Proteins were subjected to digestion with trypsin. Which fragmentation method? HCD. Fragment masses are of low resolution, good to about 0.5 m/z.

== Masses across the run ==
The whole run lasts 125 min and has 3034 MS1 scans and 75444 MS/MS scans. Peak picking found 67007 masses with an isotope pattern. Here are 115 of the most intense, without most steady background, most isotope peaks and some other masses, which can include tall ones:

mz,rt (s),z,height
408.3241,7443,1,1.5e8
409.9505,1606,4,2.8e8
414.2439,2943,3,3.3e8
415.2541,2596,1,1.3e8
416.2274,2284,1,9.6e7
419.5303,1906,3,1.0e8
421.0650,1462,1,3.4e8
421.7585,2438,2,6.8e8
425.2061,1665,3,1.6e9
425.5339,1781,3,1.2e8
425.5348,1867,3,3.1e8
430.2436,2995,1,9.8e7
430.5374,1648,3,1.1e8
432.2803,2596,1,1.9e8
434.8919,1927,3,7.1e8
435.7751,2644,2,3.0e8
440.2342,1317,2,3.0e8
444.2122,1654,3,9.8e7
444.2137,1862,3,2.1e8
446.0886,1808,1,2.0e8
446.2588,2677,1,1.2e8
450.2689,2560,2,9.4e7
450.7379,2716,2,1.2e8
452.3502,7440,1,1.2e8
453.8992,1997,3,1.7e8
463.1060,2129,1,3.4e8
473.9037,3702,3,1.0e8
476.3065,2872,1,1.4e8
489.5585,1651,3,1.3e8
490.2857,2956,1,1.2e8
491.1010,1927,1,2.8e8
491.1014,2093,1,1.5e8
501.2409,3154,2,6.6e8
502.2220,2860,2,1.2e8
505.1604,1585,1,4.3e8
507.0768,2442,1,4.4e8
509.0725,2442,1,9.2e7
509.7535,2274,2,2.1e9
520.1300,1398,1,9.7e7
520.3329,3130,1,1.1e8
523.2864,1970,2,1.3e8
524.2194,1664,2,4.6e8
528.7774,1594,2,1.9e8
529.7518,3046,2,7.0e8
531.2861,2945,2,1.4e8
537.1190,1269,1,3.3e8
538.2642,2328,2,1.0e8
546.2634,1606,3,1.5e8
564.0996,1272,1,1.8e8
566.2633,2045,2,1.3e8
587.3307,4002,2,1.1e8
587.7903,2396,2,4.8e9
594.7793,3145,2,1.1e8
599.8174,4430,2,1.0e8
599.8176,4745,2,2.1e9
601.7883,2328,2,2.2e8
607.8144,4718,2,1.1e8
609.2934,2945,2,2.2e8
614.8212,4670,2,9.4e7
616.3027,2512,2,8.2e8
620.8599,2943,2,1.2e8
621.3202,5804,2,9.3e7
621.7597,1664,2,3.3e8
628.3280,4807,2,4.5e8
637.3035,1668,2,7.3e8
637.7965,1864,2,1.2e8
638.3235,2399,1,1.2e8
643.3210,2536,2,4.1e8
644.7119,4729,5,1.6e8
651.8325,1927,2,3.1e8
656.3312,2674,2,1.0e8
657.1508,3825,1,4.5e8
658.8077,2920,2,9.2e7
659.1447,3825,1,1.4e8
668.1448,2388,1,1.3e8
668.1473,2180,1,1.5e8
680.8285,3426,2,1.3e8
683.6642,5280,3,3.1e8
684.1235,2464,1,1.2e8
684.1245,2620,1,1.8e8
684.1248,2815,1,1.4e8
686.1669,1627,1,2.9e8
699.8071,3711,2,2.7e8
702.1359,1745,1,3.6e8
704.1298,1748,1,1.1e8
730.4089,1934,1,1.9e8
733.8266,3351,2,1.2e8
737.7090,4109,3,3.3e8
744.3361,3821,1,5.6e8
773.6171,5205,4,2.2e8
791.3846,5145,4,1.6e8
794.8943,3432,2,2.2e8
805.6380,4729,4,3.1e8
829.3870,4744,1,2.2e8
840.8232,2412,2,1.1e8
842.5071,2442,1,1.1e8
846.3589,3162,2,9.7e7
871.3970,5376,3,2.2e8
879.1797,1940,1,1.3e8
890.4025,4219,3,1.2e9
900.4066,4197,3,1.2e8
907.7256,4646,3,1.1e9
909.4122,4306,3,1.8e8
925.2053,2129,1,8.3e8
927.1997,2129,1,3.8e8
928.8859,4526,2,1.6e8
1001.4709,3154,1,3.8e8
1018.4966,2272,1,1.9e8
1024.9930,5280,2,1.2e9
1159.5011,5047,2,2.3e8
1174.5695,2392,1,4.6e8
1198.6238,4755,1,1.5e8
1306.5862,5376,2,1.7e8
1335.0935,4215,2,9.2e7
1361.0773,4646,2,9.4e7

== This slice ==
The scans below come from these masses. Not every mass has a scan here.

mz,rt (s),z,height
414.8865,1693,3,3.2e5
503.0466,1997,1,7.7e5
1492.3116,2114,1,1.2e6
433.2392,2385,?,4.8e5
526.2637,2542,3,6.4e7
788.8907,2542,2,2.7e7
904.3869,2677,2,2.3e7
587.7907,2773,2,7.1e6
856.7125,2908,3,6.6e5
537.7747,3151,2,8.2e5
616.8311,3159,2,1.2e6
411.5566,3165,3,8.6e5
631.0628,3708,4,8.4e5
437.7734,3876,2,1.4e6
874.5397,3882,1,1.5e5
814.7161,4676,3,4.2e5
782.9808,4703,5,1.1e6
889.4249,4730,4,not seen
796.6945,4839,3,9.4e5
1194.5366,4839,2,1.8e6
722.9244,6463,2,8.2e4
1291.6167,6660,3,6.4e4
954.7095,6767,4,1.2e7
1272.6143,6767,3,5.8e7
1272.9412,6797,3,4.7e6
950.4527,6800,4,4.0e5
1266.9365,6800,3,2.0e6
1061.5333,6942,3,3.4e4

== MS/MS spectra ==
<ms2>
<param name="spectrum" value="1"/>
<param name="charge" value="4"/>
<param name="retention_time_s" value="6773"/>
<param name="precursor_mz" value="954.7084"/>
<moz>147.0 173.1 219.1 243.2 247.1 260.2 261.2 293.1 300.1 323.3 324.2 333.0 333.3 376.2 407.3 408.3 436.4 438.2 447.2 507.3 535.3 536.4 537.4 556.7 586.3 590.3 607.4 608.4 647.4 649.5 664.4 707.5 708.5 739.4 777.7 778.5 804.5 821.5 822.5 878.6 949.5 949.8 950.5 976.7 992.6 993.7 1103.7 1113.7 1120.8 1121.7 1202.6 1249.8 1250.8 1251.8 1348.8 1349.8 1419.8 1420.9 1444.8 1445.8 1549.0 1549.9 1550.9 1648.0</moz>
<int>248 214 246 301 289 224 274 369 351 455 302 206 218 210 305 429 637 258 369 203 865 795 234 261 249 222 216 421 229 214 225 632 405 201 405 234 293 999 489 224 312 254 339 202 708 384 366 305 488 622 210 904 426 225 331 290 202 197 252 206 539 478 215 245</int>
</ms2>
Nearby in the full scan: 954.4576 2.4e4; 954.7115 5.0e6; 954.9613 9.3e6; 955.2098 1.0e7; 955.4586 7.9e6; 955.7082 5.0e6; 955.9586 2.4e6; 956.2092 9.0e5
Potential peptides: {"ATPPQIVNGDQYC(cam)GDYELFVEAVEQNTLQEFLK": "99%"}
Assignments:
- 147.0: y1+
- 173.1: b2+
- 260.2: y2+
- 333.0: y5++
- 407.3: y3+
- 608.4: b6+
- 647.4: y5-NH3+
- 664.4: y5+
- 707.5: b7+
- 777.7: y6+
- 778.5: y6+ M+1
- 804.5: b8-NH3+
- 821.5: b8+
- 822.5: b8+ M+1
- 878.6: y7+ or b9+
- 950.5: p-H2O++++
- 976.7: b10-NH3+
- 992.6: y8+
- 993.7: y8+ M+1
- 1103.7: b11-H2O+ or y9-NH3+
- 1120.8: y9+
- 1121.7: b11+
- 1249.8: y10+
- 1250.8: y10+ M+1
- 1348.8: y11+ or b24++
- 1419.8: y12+
- 1420.9: y12+ M+1
- 1444.8: b13+
- 1445.8: b13+ M+1
- 1549.0: y13+
- 1549.9: y13+ M+1
- 1648.0: y14+

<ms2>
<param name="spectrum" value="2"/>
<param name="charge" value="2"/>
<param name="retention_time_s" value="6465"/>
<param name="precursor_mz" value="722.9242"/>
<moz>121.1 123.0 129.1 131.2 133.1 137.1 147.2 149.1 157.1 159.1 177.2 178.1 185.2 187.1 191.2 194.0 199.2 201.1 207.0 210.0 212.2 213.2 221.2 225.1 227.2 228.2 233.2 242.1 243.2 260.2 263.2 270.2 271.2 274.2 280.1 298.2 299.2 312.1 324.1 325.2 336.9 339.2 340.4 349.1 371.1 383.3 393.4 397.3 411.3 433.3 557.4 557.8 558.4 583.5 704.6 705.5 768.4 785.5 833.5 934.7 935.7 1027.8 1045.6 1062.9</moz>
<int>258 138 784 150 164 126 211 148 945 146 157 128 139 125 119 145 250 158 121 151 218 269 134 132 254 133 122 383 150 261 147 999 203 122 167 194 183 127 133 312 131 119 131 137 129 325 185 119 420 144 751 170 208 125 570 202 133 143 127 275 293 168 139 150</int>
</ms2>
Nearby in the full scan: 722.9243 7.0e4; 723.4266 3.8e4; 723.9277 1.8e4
Potential peptides: {"(carb)-LLLQTEFPSLLK": "90%"}
Assignments:
- 129.1: a1+
- 147.2: y1+
- 157.1: b1+
- 242.1: a2+ or y2-H2O+
- 260.2: y2+
- 270.2: b2+
- 383.3: b3+
- 557.4: y5+
- 704.6: y6+
- 705.5: y6+ M+1
- 833.5: y7+
- 934.7: y8+
- 1045.6: y9-NH3+

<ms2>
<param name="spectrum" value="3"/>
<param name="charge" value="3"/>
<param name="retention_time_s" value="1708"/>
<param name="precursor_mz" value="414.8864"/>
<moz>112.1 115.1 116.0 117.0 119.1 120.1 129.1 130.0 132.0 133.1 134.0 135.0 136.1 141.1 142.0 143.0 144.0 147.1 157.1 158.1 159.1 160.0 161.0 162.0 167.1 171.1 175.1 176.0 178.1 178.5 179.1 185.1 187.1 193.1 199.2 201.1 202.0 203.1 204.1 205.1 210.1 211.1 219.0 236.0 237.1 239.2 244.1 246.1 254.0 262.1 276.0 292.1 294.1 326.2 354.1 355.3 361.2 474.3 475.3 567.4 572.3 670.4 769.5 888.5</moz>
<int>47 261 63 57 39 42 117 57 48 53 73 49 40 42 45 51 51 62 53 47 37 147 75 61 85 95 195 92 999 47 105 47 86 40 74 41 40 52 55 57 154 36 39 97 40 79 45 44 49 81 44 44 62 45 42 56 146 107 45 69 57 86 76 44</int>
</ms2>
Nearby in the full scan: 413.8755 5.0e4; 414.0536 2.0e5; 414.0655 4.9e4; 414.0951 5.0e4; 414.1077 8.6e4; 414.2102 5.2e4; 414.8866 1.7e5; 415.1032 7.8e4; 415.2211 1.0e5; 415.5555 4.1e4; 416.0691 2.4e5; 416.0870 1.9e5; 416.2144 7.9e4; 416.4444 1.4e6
Potential peptides: {"VVRPDSDLGER": "99%"}
Assignments:
- 157.1: y1-H2O+
- 171.1: a2+
- 175.1: y1+
- 178.1: b3++
- 199.2: b2+
- 355.3: b3+
- 361.2: y3+
- 474.3: y4+
- 475.3: y4+ M+1
- 567.4: b5+
- 769.5: b7+
- 888.5: y8+

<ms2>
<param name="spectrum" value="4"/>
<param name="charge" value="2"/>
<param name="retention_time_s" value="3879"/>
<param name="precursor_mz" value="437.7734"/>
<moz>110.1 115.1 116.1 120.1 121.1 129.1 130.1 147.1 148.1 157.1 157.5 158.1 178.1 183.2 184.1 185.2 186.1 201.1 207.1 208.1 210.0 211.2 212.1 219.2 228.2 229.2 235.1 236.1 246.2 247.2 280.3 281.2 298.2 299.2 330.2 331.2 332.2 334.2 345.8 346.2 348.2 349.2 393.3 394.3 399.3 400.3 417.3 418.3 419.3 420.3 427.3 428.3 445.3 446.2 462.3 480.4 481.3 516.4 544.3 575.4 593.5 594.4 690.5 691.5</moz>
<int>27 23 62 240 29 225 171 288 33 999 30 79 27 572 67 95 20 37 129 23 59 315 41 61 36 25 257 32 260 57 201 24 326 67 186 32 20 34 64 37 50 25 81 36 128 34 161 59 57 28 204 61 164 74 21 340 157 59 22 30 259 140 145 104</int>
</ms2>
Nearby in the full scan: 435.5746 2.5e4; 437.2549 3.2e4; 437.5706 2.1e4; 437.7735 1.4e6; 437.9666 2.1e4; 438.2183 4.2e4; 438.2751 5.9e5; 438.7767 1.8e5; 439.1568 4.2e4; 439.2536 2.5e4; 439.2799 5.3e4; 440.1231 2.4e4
Potential peptides: {"AIPLSFVK": "99%"}
Assignments:
- 120.1: immonium F
- 129.1: y1-H2O+
- 147.1: y1+
- 157.1: a2+
- 185.2: b2+
- 228.2: y2-H2O+
- 246.2: y2+
- 393.3: y3+
- 462.3: y4-H2O+
- 480.4: y4+
- 575.4: y5-H2O+
- 593.5: y5+
- 690.5: y6+

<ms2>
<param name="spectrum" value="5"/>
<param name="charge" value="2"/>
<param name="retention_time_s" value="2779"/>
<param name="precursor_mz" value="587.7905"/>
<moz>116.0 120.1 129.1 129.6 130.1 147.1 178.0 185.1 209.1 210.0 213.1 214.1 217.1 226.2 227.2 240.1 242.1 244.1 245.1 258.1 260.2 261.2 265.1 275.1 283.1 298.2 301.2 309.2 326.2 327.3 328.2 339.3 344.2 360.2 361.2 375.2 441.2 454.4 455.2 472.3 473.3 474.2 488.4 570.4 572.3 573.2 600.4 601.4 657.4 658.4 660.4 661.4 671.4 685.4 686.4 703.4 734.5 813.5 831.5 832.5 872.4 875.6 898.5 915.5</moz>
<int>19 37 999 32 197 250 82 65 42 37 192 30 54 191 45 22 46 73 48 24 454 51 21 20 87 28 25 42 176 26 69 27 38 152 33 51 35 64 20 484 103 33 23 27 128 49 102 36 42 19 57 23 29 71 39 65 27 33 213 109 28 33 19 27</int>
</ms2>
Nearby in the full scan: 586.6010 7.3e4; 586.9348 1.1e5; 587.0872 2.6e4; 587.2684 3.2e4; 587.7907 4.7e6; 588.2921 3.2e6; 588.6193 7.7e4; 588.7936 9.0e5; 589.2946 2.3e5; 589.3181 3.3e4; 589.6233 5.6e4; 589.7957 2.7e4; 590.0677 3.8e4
Potential peptides: {"(carb)-GDKPFDPDLK": "75%"}
Assignments:
- 120.1: immonium F
- 129.1: y1-H2O+
- 147.1: y1+
- 242.1: y2-H2O+
- 260.2: y2+
- 326.2: b3-H2O+
- 344.2: b3+
- 375.2: y3+
- 441.2: b4+
- 454.4: y4-H2O+
- 472.3: y4+
- 473.3: y4+ M+1
- 685.4: b6-H2O+
- 703.4: b6+
- 734.5: y6+
- 813.5: y7-H2O+
- 831.5: y7+
- 832.5: y7+ M+1
- 898.5: b8-NH3+
- 915.5: b8+

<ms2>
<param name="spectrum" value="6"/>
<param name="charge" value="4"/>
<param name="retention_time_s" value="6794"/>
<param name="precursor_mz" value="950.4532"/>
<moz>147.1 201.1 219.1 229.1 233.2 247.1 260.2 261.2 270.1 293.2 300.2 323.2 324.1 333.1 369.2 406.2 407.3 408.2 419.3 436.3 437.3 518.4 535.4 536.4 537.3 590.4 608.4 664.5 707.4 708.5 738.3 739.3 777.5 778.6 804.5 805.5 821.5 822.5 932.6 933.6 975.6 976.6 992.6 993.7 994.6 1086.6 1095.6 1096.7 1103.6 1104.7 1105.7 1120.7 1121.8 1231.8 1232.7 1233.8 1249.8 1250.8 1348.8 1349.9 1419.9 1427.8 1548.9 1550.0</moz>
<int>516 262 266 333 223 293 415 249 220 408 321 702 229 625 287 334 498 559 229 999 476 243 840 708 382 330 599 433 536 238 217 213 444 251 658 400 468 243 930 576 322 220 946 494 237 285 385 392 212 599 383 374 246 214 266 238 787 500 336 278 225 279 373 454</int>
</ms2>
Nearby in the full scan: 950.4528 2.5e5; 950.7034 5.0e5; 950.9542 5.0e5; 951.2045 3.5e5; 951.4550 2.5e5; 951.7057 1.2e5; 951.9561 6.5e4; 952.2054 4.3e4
Potential peptides: unknown

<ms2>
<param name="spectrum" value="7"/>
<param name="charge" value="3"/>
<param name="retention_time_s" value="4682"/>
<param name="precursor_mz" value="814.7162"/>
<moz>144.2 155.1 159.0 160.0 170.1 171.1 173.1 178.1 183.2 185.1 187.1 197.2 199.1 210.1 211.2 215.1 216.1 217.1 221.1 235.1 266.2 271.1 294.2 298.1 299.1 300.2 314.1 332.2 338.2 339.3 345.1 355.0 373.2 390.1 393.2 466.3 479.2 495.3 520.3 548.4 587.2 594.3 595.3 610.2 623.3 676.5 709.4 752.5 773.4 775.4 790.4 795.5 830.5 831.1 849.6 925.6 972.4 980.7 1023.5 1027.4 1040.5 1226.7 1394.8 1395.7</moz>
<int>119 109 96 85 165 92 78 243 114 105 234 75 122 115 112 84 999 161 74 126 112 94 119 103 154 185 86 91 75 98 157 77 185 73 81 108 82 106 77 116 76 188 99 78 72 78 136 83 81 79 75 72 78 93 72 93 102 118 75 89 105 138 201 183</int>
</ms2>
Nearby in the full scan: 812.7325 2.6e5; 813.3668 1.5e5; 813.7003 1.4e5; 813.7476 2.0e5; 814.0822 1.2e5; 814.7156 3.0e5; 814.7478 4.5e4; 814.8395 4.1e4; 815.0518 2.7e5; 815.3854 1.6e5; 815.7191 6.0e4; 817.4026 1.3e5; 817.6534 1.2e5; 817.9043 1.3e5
Potential peptides: {"(cam)-WEPLSIHQPAWDSEDVSNFK": "40%", "WEPLSIH(cam)QPAWDSEDVSNFK": "25%", "WE(cam)PLSIHQPAWDSEDVSNFK": "10%"}
Assignments under the best match:
- 159.0: immonium W
- 187.1: b2++
- 216.1: a1+
- 294.2: y2+
- 345.1: a2+
- 373.2: b2+
- 495.3: y4+
- 594.3: y5+
- 709.4: y6+
- 830.5: y14++
- 1023.5: y9-NH3+
- 1040.5: y9+
- 1226.7: y10+
- 1394.8: y12+
- 1395.7: y12+ M+1

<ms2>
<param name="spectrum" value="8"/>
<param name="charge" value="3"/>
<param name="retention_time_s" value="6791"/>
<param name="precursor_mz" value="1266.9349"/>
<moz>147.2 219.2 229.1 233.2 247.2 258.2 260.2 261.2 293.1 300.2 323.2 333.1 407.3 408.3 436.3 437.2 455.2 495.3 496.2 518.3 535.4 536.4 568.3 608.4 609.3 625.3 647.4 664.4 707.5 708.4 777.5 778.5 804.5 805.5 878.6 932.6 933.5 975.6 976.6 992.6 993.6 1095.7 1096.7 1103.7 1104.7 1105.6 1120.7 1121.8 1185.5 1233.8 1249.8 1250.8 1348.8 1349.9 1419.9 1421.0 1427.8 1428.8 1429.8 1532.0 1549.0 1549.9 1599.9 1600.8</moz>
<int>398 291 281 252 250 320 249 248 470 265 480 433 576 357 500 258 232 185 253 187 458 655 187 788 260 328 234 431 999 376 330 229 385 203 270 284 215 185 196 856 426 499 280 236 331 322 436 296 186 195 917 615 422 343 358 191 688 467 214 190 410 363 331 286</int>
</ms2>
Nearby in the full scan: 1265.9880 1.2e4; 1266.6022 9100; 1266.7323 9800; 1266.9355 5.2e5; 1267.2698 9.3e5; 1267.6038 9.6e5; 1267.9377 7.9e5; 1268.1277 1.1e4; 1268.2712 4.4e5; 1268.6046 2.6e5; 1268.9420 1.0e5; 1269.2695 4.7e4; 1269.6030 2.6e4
Potential peptides: not identified

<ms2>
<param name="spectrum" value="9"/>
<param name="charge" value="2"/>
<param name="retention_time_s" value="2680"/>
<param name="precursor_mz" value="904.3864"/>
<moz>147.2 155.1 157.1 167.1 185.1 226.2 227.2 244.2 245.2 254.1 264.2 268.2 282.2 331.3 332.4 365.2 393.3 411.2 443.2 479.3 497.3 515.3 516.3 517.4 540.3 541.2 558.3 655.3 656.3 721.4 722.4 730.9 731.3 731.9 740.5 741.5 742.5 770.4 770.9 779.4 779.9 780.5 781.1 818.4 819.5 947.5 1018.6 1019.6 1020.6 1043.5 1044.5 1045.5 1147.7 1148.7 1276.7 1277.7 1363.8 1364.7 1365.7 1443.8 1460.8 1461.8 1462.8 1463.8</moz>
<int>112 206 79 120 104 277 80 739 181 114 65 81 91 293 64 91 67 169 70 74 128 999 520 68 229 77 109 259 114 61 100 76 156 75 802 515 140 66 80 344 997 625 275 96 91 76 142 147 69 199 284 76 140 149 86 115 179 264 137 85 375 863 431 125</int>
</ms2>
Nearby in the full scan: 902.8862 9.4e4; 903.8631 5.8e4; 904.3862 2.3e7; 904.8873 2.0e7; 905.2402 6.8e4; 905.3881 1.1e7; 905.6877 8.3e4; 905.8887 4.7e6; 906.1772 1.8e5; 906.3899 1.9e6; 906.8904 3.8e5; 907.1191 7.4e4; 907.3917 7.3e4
Potential peptides: no reliable match

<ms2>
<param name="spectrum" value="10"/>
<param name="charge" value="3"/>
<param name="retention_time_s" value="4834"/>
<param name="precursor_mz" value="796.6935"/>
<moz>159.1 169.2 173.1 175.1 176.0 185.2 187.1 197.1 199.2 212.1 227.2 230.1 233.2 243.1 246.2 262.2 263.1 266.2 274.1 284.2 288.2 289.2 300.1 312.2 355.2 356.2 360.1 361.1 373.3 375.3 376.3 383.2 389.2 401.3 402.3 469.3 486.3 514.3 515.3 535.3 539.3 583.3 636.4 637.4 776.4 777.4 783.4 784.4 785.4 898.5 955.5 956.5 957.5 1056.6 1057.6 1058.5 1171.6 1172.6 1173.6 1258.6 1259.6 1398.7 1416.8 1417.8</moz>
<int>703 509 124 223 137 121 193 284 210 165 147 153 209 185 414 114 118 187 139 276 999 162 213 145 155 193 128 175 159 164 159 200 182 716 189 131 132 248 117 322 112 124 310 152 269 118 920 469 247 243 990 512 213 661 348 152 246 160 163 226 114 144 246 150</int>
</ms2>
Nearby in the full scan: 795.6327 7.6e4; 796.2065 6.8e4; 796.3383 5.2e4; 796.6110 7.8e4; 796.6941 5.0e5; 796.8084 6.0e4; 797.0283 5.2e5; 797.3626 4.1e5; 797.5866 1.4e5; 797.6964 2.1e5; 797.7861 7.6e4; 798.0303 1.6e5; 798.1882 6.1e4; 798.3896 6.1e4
Potential peptides: {"TGELIFDPVSASDTGDFTC(cam)EAR": "99%"}
Assignments:
- 159.1: b2+
- 175.1: y1+
- 246.2: y2+
- 288.2: b3+
- 373.3: a4+
- 375.3: y3+
- 383.2: b4-H2O+
- 401.3: b4+
- 402.3: b4+ M+1
- 514.3: b5+
- 535.3: y4+
- 636.4: y5+
- 637.4: y5+ M+1
- 776.4: b7+
- 777.4: b7+ M+1
- 783.4: y6+
- 784.4: y6+ M+1
- 898.5: y7+
- 955.5: y8+
- 956.5: y8+ M+1
- 1056.6: y9+
- 1057.6: y9+ M+1
- 1171.6: y10+
- 1172.6: y10+ M+1
- 1258.6: y11+
- 1259.6: y11+ M+1
- 1416.8: y13+
- 1417.8: y13+ M+1

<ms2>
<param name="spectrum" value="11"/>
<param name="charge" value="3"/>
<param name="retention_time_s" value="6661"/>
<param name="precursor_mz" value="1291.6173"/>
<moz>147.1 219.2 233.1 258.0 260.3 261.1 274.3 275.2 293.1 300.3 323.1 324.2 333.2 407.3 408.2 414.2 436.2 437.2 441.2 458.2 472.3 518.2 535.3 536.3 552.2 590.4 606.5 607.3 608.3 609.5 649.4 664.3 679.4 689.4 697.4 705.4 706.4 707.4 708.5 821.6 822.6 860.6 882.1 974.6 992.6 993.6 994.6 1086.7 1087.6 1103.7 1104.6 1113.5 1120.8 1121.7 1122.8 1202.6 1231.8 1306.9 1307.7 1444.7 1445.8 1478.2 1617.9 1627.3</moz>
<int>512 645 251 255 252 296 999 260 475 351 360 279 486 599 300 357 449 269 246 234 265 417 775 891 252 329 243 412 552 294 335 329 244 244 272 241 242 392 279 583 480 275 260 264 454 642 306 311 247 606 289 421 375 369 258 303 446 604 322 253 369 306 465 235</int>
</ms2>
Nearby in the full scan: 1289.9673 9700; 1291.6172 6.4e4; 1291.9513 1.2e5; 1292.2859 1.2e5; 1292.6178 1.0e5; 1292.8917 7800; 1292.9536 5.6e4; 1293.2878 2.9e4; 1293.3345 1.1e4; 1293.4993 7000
Potential peptides: {"ATPPQIVNGDQYC(cam)GDYELFVEAVE(cam)QNTLQEFLK": "25%", "ATPPQIVNGDQYC(cam)GDYE(cam)LFVEAVEQNTLQEFLK": "5%"}
Assignments under the best match:
- 147.1: y1+
- 260.3: y2+
- 407.3: y3+
- 536.3: y4+
- 590.4: b6-H2O+
- 608.3: b6+
- 609.5: b6+ M+1
- 664.3: y5+
- 679.4: a7+
- 689.4: b7-H2O+
- 707.4: b7+
- 821.6: b8+
- 860.6: b9-H2O+ or y7-H2O+
- 992.6: y8+
- 993.6: b10+
- 994.6: b10+ M+1
- 1120.8: y9+
- 1306.9: y10+
- 1307.7: y10+ M+1
- 1444.7: b13+

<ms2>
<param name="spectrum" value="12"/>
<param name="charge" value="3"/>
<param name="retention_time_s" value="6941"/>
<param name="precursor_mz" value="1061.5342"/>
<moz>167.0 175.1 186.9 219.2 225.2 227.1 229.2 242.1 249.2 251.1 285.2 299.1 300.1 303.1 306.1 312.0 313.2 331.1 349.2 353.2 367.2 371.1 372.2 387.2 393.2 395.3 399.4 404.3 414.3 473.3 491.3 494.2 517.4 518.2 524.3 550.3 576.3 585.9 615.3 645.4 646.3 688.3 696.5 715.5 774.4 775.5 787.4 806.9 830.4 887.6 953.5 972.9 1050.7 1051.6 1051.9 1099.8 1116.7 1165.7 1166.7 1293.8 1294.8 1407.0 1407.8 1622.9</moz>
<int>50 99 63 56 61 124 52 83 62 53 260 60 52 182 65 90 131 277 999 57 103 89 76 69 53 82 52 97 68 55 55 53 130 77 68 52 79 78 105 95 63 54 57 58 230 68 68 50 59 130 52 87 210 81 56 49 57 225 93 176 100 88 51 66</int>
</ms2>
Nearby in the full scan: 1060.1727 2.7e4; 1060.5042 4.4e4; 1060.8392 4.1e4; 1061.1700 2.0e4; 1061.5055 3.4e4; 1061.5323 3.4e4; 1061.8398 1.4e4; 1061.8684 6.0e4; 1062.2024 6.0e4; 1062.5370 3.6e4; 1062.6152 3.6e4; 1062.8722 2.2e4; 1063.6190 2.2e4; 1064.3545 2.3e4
Potential peptides: {"QGLLEFVDITAASNTSEIQDYLEQLTGAR": "98%"}
Assignments:
- 175.1: y1+
- 229.2: y2-NH3+
- 285.2: y3-H2O+
- 299.1: b3+
- 303.1: y3+
- 387.2: y4-NH3+
- 395.3: b4-NH3+
- 404.3: y4+
- 517.4: y5+
- 524.3: b5-NH3+
- 645.4: y6+
- 688.3: b6+
- 774.4: y7+
- 775.5: y7+ M+1
- 787.4: b7+
- 887.6: y8+
- 1050.7: y9+
- 1051.6: y9+ M+1
- 1099.8: b10-NH3+
- 1116.7: b10+
- 1165.7: y10+
- 1166.7: y10+ M+1
- 1293.8: y11+
- 1294.8: y11+ M+1
- 1407.0: y12+
- 1622.9: y14+

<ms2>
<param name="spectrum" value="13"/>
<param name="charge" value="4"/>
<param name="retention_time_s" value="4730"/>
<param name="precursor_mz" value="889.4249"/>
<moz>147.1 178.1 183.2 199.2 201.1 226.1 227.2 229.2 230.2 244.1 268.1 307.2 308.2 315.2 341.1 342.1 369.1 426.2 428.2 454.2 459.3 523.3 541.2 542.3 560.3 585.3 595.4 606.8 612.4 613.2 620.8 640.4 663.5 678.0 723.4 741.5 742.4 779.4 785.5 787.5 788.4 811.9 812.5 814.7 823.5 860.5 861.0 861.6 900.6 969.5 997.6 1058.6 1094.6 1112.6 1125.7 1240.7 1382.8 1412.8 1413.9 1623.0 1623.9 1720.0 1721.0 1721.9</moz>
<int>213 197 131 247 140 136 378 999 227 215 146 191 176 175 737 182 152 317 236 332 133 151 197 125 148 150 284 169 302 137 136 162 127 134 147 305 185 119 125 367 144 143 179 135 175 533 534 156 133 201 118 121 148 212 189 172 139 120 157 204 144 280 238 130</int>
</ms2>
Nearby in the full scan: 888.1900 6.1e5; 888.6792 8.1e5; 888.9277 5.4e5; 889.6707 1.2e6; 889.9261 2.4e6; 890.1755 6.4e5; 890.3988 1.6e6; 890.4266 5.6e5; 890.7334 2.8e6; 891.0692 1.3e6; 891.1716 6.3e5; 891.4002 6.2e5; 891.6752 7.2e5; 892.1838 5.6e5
Potential peptides: not identified

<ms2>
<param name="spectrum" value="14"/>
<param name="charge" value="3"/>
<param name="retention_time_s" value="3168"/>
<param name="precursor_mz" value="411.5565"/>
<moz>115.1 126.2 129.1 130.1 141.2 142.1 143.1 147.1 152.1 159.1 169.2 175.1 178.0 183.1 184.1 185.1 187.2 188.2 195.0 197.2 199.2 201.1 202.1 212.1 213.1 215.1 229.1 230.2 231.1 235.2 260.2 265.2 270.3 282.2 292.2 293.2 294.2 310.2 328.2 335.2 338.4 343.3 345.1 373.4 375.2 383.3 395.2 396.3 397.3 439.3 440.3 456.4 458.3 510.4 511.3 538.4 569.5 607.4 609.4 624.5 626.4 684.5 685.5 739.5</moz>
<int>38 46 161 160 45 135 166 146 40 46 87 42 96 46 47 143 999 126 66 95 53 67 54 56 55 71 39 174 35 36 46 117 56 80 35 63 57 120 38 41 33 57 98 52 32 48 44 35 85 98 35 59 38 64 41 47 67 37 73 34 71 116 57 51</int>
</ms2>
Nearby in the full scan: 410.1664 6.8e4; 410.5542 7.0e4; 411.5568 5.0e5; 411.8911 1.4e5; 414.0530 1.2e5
Potential peptides: {"VSVPKIEGEM(ox)K": "98%"}
Assignments:
- 129.1: y1-H2O+
- 147.1: y1+
- 169.2: b2-H2O+
- 187.2: b2+
- 383.3: b4+
- 609.4: y5+
- 624.5: b6+

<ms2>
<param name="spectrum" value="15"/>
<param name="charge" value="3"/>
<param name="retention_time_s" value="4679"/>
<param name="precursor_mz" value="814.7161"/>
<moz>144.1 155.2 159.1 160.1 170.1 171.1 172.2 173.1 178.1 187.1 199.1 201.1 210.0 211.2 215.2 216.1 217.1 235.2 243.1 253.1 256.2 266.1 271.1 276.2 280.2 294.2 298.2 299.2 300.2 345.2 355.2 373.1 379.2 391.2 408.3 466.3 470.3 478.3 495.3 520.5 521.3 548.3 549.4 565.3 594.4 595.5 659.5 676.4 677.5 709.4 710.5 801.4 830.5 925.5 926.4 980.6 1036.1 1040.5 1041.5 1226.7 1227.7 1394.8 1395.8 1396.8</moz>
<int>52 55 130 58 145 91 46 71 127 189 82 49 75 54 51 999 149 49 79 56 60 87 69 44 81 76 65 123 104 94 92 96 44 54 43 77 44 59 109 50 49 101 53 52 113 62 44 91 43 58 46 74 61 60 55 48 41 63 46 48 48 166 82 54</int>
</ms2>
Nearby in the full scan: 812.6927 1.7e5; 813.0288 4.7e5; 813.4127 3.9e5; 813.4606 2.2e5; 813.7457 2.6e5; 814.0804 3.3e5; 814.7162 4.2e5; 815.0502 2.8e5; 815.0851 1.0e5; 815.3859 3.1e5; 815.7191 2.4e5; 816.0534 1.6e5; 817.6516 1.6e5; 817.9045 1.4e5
Potential peptides: {"(cam)-WEPLSIHQPAWDSEDVSNFK": "30%", "WEPLSIH(cam)QPAWDSEDVSNFK": "30%", "WE(cam)PLSIHQPAWDSEDVSNFK": "10%"}
Assignments under the best match:
- 159.1: immonium W
- 187.1: b2++
- 216.1: a1+
- 276.2: y2-H2O+
- 294.2: y2+
- 345.2: a2+
- 355.2: b2-H2O+ or y6++
- 373.1: b2+
- 408.3: y3+
- 470.3: b3+
- 478.3: y4-NH3+
- 495.3: y4+
- 565.3: b4-H2O+
- 594.4: y5+
- 709.4: y6+
- 830.5: y14++
- 925.5: y8+
- 1040.5: y9+
- 1041.5: y9+ M+1
- 1226.7: y10+
- 1394.8: y12+
- 1395.8: y12+ M+1

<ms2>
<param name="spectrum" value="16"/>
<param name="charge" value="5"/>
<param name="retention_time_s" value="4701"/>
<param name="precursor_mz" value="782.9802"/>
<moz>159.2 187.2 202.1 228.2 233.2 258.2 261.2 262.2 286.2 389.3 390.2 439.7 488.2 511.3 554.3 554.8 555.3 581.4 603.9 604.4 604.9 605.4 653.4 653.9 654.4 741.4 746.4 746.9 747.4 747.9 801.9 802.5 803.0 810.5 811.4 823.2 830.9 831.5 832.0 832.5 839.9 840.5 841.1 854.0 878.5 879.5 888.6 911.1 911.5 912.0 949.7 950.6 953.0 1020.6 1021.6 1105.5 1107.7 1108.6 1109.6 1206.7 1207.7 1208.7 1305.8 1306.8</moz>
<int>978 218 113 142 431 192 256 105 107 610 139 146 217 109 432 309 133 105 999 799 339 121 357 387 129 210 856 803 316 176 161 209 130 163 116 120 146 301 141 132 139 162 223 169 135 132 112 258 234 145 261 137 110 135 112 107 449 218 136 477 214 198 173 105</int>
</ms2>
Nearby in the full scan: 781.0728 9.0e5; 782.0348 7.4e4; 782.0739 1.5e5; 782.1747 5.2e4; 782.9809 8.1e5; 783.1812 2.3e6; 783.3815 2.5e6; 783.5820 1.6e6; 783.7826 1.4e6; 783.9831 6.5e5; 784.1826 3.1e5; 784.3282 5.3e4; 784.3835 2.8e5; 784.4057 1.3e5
Potential peptides: unknown

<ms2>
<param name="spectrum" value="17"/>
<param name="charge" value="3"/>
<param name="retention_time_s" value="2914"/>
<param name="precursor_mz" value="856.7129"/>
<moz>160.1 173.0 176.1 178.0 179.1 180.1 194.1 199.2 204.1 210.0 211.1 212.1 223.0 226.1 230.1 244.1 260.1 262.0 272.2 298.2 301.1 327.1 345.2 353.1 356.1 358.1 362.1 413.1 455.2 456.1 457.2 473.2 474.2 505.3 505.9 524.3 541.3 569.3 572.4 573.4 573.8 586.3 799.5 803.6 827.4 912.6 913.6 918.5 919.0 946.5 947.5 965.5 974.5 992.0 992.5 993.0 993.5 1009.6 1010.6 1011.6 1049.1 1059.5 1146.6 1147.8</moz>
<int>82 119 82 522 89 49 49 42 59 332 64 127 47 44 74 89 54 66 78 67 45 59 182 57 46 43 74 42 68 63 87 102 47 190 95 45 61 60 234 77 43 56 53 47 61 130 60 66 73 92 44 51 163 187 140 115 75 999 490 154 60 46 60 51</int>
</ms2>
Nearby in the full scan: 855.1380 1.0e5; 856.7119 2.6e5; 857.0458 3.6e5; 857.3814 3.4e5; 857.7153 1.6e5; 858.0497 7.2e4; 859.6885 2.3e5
Potential peptides: {"DGGDQIFTEEDSGAHPPQDAQTPR": "99%"}
Assignments:
- 173.0: b2+
- 212.1: b3-H2O+
- 230.1: b3+
- 272.2: y2+
- 327.1: b4-H2O+
- 345.2: b4+
- 455.2: b5-H2O+
- 473.2: b5+
- 505.3: y9++
- 569.3: b6-NH3+
- 572.4: y5+
- 573.4: y5+ M+1
- 586.3: b6+
- 803.6: y15++
- 912.6: y8+
- 913.6: y8+ M+1
- 918.5: y17++
- 992.0: y18++
- 1009.6: y9+
- 1010.6: y9+ M+1
- 1146.6: y10+
- 1147.8: y10+ M+1

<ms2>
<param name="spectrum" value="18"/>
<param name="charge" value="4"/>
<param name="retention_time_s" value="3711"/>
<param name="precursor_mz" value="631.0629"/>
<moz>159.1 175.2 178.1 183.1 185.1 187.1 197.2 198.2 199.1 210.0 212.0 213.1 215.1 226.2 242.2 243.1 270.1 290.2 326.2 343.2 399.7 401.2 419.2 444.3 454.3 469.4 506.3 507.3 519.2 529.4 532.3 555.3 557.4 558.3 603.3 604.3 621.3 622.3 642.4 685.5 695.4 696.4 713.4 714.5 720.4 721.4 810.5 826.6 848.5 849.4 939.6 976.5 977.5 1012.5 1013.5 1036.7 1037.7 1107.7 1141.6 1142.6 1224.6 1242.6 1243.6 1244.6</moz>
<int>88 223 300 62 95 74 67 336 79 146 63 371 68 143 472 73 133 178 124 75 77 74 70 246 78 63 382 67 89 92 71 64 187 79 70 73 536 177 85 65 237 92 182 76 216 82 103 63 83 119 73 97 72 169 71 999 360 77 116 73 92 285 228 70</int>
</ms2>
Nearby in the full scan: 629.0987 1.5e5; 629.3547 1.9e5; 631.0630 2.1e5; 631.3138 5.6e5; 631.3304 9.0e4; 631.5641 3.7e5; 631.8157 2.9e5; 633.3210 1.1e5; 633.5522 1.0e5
Potential peptides: {"(cam)-VLKEDALPDLKTEYEVDSEDR": "60%", "VLKE(cam)DALPDLKTEYEVDSEDR": "5%", "VLKED(cam)ALPDLKTEYEVDSEDR": "5%"}
Assignments under the best match:
- 175.2: y1+
- 242.2: a2+
- 270.1: b2+
- 290.2: y2+
- 401.2: y3-H2O+
- 419.2: y3+
- 506.3: y4+
- 507.3: y4+ M+1
- 603.3: y5-H2O+
- 604.3: y5-NH3+
- 621.3: y5+
- 622.3: y5+ M+1
- 642.4: b5+
- 685.5: a6+
- 695.4: b6-H2O+
- 713.4: b6+
- 714.5: b6+ M+1
- 720.4: y6+
- 721.4: y6+ M+1
- 826.6: b7+
- 848.5: y14++
- 849.4: y7+
- 1012.5: y8+
- 1013.5: y8+ M+1
- 1107.7: b19-H2O++
- 1141.6: y9+
- 1142.6: y9+ M+1
- 1242.6: y10+
- 1243.6: y10+ M+1

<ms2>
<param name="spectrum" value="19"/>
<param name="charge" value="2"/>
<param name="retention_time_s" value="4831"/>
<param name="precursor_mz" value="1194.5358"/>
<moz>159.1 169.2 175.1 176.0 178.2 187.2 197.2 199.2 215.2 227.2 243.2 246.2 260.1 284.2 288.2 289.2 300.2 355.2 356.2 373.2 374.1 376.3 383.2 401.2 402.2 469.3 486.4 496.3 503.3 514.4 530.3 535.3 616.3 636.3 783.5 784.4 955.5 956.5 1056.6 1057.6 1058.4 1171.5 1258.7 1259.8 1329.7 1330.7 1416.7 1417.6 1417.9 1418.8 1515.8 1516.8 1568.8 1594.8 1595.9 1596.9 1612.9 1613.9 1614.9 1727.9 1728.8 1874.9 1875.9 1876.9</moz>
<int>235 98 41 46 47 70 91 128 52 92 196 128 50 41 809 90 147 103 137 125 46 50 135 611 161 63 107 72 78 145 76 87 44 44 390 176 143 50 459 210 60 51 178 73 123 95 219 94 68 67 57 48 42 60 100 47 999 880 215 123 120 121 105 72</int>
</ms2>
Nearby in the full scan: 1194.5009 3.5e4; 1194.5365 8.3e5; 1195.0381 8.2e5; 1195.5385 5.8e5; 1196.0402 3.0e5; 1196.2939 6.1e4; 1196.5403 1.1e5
The same neutral mass as scan 10, in a different charge state and at about the same time. Recurring here: that scan's y4+, y5+, y6+, y8+, y9+, y10+, y11+ and y13+.
Potential peptides: {"TGELIFDPVSASDTGDFTC(cam)EAR": "99%"}
Assignments:
- 159.1: b2+
- 175.1: y1+
- 246.2: y2+
- 260.1: a3+
- 288.2: b3+
- 373.2: a4+
- 383.2: b4-H2O+
- 401.2: b4+
- 402.2: b4+ M+1
- 486.4: a5+
- 496.3: b5-H2O+
- 514.4: b5+
- 535.3: y4+
- 636.3: y5+
- 783.5: y6+
- 784.4: y6+ M+1
- 955.5: y8+
- 956.5: y8+ M+1
- 1056.6: y9+
- 1057.6: y9+ M+1
- 1171.5: y10+
- 1258.7: y11+
- 1259.8: y11+ M+1
- 1329.7: y12+
- 1330.7: y12+ M+1
- 1416.7: y13+
- 1417.6: y13+ M+1
- 1515.8: y14+
- 1516.8: y14+ M+1
- 1594.8: y15-H2O+
- 1595.9: y15-NH3+
- 1596.9: y15-NH3+ M+1
- 1612.9: y15+
- 1613.9: y15+ M+1
- 1727.9: y16+
- 1728.8: y16+ M+1
- 1874.9: y17+
- 1875.9: y17+ M+1

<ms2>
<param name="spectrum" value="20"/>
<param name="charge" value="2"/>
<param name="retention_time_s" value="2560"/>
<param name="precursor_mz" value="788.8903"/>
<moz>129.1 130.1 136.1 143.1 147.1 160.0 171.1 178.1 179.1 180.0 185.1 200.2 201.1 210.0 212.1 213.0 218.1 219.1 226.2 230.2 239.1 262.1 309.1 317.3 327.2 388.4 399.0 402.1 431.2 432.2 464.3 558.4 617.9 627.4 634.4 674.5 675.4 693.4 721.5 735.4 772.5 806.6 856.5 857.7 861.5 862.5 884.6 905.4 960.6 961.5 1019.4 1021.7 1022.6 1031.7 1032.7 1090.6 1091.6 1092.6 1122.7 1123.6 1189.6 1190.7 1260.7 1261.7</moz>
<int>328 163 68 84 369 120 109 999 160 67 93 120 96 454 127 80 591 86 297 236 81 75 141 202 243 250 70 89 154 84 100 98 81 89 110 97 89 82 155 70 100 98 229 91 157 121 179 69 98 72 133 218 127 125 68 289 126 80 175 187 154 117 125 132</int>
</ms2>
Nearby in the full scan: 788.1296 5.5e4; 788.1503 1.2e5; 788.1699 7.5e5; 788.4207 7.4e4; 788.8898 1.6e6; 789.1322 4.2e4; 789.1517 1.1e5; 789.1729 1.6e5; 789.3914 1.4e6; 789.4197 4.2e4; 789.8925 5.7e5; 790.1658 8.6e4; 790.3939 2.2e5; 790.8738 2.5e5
Potential peptides: {"DNPQTHYYAVAVAK": "99%"}
Assignments:
- 129.1: y1-H2O+
- 136.1: immonium Y
- 147.1: y1+
- 200.2: y2-H2O+
- 212.1: b2-H2O+
- 218.1: y2+
- 230.2: b2+
- 309.1: b3-H2O+
- 317.3: y3+
- 327.2: b3+
- 388.4: y4+
- 558.4: y6+
- 674.5: y12++
- 693.4: b6+
- 721.5: y7+
- 856.5: b7+
- 884.6: y8+
- 1019.4: b8+
- 1021.7: y9+
- 1022.6: y9+ M+1
- 1090.6: b9+
- 1091.6: b9+ M+1
- 1122.7: y10+
- 1189.6: b10+
- 1190.7: b10+ M+1
- 1260.7: b11+

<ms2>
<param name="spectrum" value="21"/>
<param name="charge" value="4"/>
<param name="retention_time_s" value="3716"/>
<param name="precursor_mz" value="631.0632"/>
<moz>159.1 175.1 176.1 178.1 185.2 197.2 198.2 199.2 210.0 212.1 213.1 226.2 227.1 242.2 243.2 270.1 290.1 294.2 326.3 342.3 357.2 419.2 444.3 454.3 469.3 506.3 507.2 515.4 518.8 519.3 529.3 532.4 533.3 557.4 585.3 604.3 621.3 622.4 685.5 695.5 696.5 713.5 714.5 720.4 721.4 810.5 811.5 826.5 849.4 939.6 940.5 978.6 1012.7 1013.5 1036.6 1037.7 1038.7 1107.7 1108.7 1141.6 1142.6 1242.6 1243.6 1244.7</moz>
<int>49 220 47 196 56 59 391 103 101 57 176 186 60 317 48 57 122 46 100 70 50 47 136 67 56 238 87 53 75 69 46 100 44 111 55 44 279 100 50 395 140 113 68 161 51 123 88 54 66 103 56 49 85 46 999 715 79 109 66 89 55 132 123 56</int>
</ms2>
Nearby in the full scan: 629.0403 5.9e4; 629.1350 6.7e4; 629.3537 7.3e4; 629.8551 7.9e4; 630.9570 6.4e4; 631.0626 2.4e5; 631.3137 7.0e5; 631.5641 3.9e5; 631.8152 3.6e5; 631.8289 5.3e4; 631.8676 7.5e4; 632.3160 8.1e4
Potential peptides: {"(cam)-VLKEDALPDLKTEYEVDSEDR": "45%", "VLKE(cam)DALPDLKTEYEVDSEDR": "10%", "VLKED(cam)ALPDLKTEYEVDSEDR": "5%"}
Assignments under the best match:
- 175.1: y1+
- 242.2: a2+
- 270.1: b2+
- 290.1: y2+
- 357.2: b6++
- 419.2: y3+
- 506.3: y4+
- 507.2: y4+ M+1
- 604.3: y5-NH3+
- 621.3: y5+
- 622.4: y5+ M+1
- 695.5: b6-H2O+
- 696.5: b6-H2O+ M+1
- 713.5: b6+
- 714.5: b6+ M+1
- 720.4: y6+
- 721.4: y6+ M+1
- 826.5: b7+
- 849.4: y7+
- 1012.7: y8+
- 1107.7: b19-H2O++
- 1141.6: y9+
- 1142.6: y9+ M+1
- 1242.6: y10+
- 1243.6: y10+ M+1

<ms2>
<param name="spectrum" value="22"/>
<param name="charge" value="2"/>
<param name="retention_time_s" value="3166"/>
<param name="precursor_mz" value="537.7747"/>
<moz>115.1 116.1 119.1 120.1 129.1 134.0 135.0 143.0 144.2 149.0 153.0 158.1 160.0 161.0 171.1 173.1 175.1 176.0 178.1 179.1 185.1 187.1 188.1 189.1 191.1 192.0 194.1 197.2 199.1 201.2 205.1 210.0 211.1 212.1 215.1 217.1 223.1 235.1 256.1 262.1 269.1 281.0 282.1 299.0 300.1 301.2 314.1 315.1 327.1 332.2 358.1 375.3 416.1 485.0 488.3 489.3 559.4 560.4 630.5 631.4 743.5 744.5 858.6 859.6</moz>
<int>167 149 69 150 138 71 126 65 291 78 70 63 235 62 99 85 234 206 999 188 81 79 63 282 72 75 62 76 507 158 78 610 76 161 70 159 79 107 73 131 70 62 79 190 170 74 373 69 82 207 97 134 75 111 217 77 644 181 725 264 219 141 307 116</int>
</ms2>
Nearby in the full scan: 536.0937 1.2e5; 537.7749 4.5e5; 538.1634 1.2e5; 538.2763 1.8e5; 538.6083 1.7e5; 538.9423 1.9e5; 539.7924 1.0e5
Potential peptides: {"DTDLAALAER": "99%"}
Assignments:
- 158.1: y1-NH3+
- 175.1: y1+
- 189.1: a2+
- 199.1: b2-H2O+
- 217.1: b2+
- 314.1: b3-H2O+
- 332.2: b3+
- 375.3: y3+
- 488.3: y4+
- 489.3: y4+ M+1
- 559.4: y5+
- 560.4: y5+ M+1
- 630.5: y6+
- 631.4: y6+ M+1
- 743.5: y7+
- 858.6: y8+
- 859.6: y8+ M+1

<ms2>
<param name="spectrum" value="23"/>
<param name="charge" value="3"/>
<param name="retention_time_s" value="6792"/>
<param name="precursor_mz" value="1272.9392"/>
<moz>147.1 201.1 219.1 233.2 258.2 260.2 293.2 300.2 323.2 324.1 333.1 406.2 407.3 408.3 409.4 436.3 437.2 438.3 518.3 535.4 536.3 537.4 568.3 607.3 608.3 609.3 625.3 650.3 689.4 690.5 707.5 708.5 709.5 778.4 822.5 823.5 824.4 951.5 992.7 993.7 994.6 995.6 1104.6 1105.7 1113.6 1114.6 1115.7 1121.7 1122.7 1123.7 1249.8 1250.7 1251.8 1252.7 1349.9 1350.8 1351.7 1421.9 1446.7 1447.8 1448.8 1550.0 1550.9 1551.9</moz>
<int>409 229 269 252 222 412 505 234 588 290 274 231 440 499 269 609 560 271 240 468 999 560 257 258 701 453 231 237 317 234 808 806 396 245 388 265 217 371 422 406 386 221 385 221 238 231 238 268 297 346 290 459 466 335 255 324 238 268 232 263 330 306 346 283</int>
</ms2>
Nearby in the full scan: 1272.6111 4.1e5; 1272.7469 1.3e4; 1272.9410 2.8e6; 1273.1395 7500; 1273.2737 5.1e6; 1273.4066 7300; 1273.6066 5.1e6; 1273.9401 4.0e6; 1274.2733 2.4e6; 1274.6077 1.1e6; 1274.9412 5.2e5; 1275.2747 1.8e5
Relative to scan 1, this peptide measures about 0.99 Da heavier. Shared peaks include scan 1's b6+, b7+, y1+, y2+ and y3+.
Potential peptides: {"ATPPQIVNGDQYC(cam)GDYELFVEAVEQNTLQ(deam)EFLK": "55%", "ATPPQIVN(deam)GDQYC(cam)GDYELFVEAVEQNTLQEFLK": "20%", "ATPPQIVNGDQYC(cam)GDYELFVEAVEQ(deam)NTLQEFLK": "5%"}
Assignments under the best match:
- 147.1: y1+
- 260.2: y2+
- 407.3: y3+
- 518.3: y4-H2O+
- 536.3: y4+
- 608.3: b6+
- 689.4: b7-H2O+
- 707.5: b7+
- 778.4: y6+
- 1104.6: y9-NH3+ or b11-NH3+
- 1121.7: y9+
- 1250.7: y10+
- 1349.9: y11+

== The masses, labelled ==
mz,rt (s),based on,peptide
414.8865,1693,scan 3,VVRPDSDLGER
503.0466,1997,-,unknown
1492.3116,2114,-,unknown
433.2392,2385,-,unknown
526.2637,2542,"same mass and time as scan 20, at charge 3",DNPQTHYYAVAVAK
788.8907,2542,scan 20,DNPQTHYYAVAVAK
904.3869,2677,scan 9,unknown
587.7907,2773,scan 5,(carb)-GDKPFDPDLK (uncertain)
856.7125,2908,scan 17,DGGDQIFTEEDSGAHPPQDAQTPR
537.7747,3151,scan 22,DTDLAALAER
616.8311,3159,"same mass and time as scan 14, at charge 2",VSVPKIEGEM(ox)K
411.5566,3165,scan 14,VSVPKIEGEM(ox)K
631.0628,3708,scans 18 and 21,(cam)-VLKEDALPDLKTEYEVDSEDR (uncertain)
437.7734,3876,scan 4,AIPLSFVK
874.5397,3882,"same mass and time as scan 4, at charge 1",AIPLSFVK
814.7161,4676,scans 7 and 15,(cam)-WEPLSIHQPAWDSEDVSNFK (only a guess)
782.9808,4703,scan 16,unknown
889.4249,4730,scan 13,unknown
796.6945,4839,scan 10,TGELIFDPVSASDTGDFTC(cam)EAR
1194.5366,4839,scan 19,TGELIFDPVSASDTGDFTC(cam)EAR
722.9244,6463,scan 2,(carb)-LLLQTEFPSLLK
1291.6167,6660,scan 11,ATPPQIVNGDQYC(cam)GDYELFVEAVE(cam)QNTLQEFLK (only a guess)
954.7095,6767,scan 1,ATPPQIVNGDQYC(cam)GDYELFVEAVEQNTLQEFLK
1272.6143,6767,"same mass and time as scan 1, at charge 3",ATPPQIVNGDQYC(cam)GDYELFVEAVEQNTLQEFLK
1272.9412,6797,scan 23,ATPPQIVNGDQYC(cam)GDYELFVEAVEQNTLQ(deam)EFLK (uncertain)
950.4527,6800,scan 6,unknown
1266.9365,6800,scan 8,unknown
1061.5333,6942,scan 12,QGLLEFVDITAASNTSEIQDYLEQLTGAR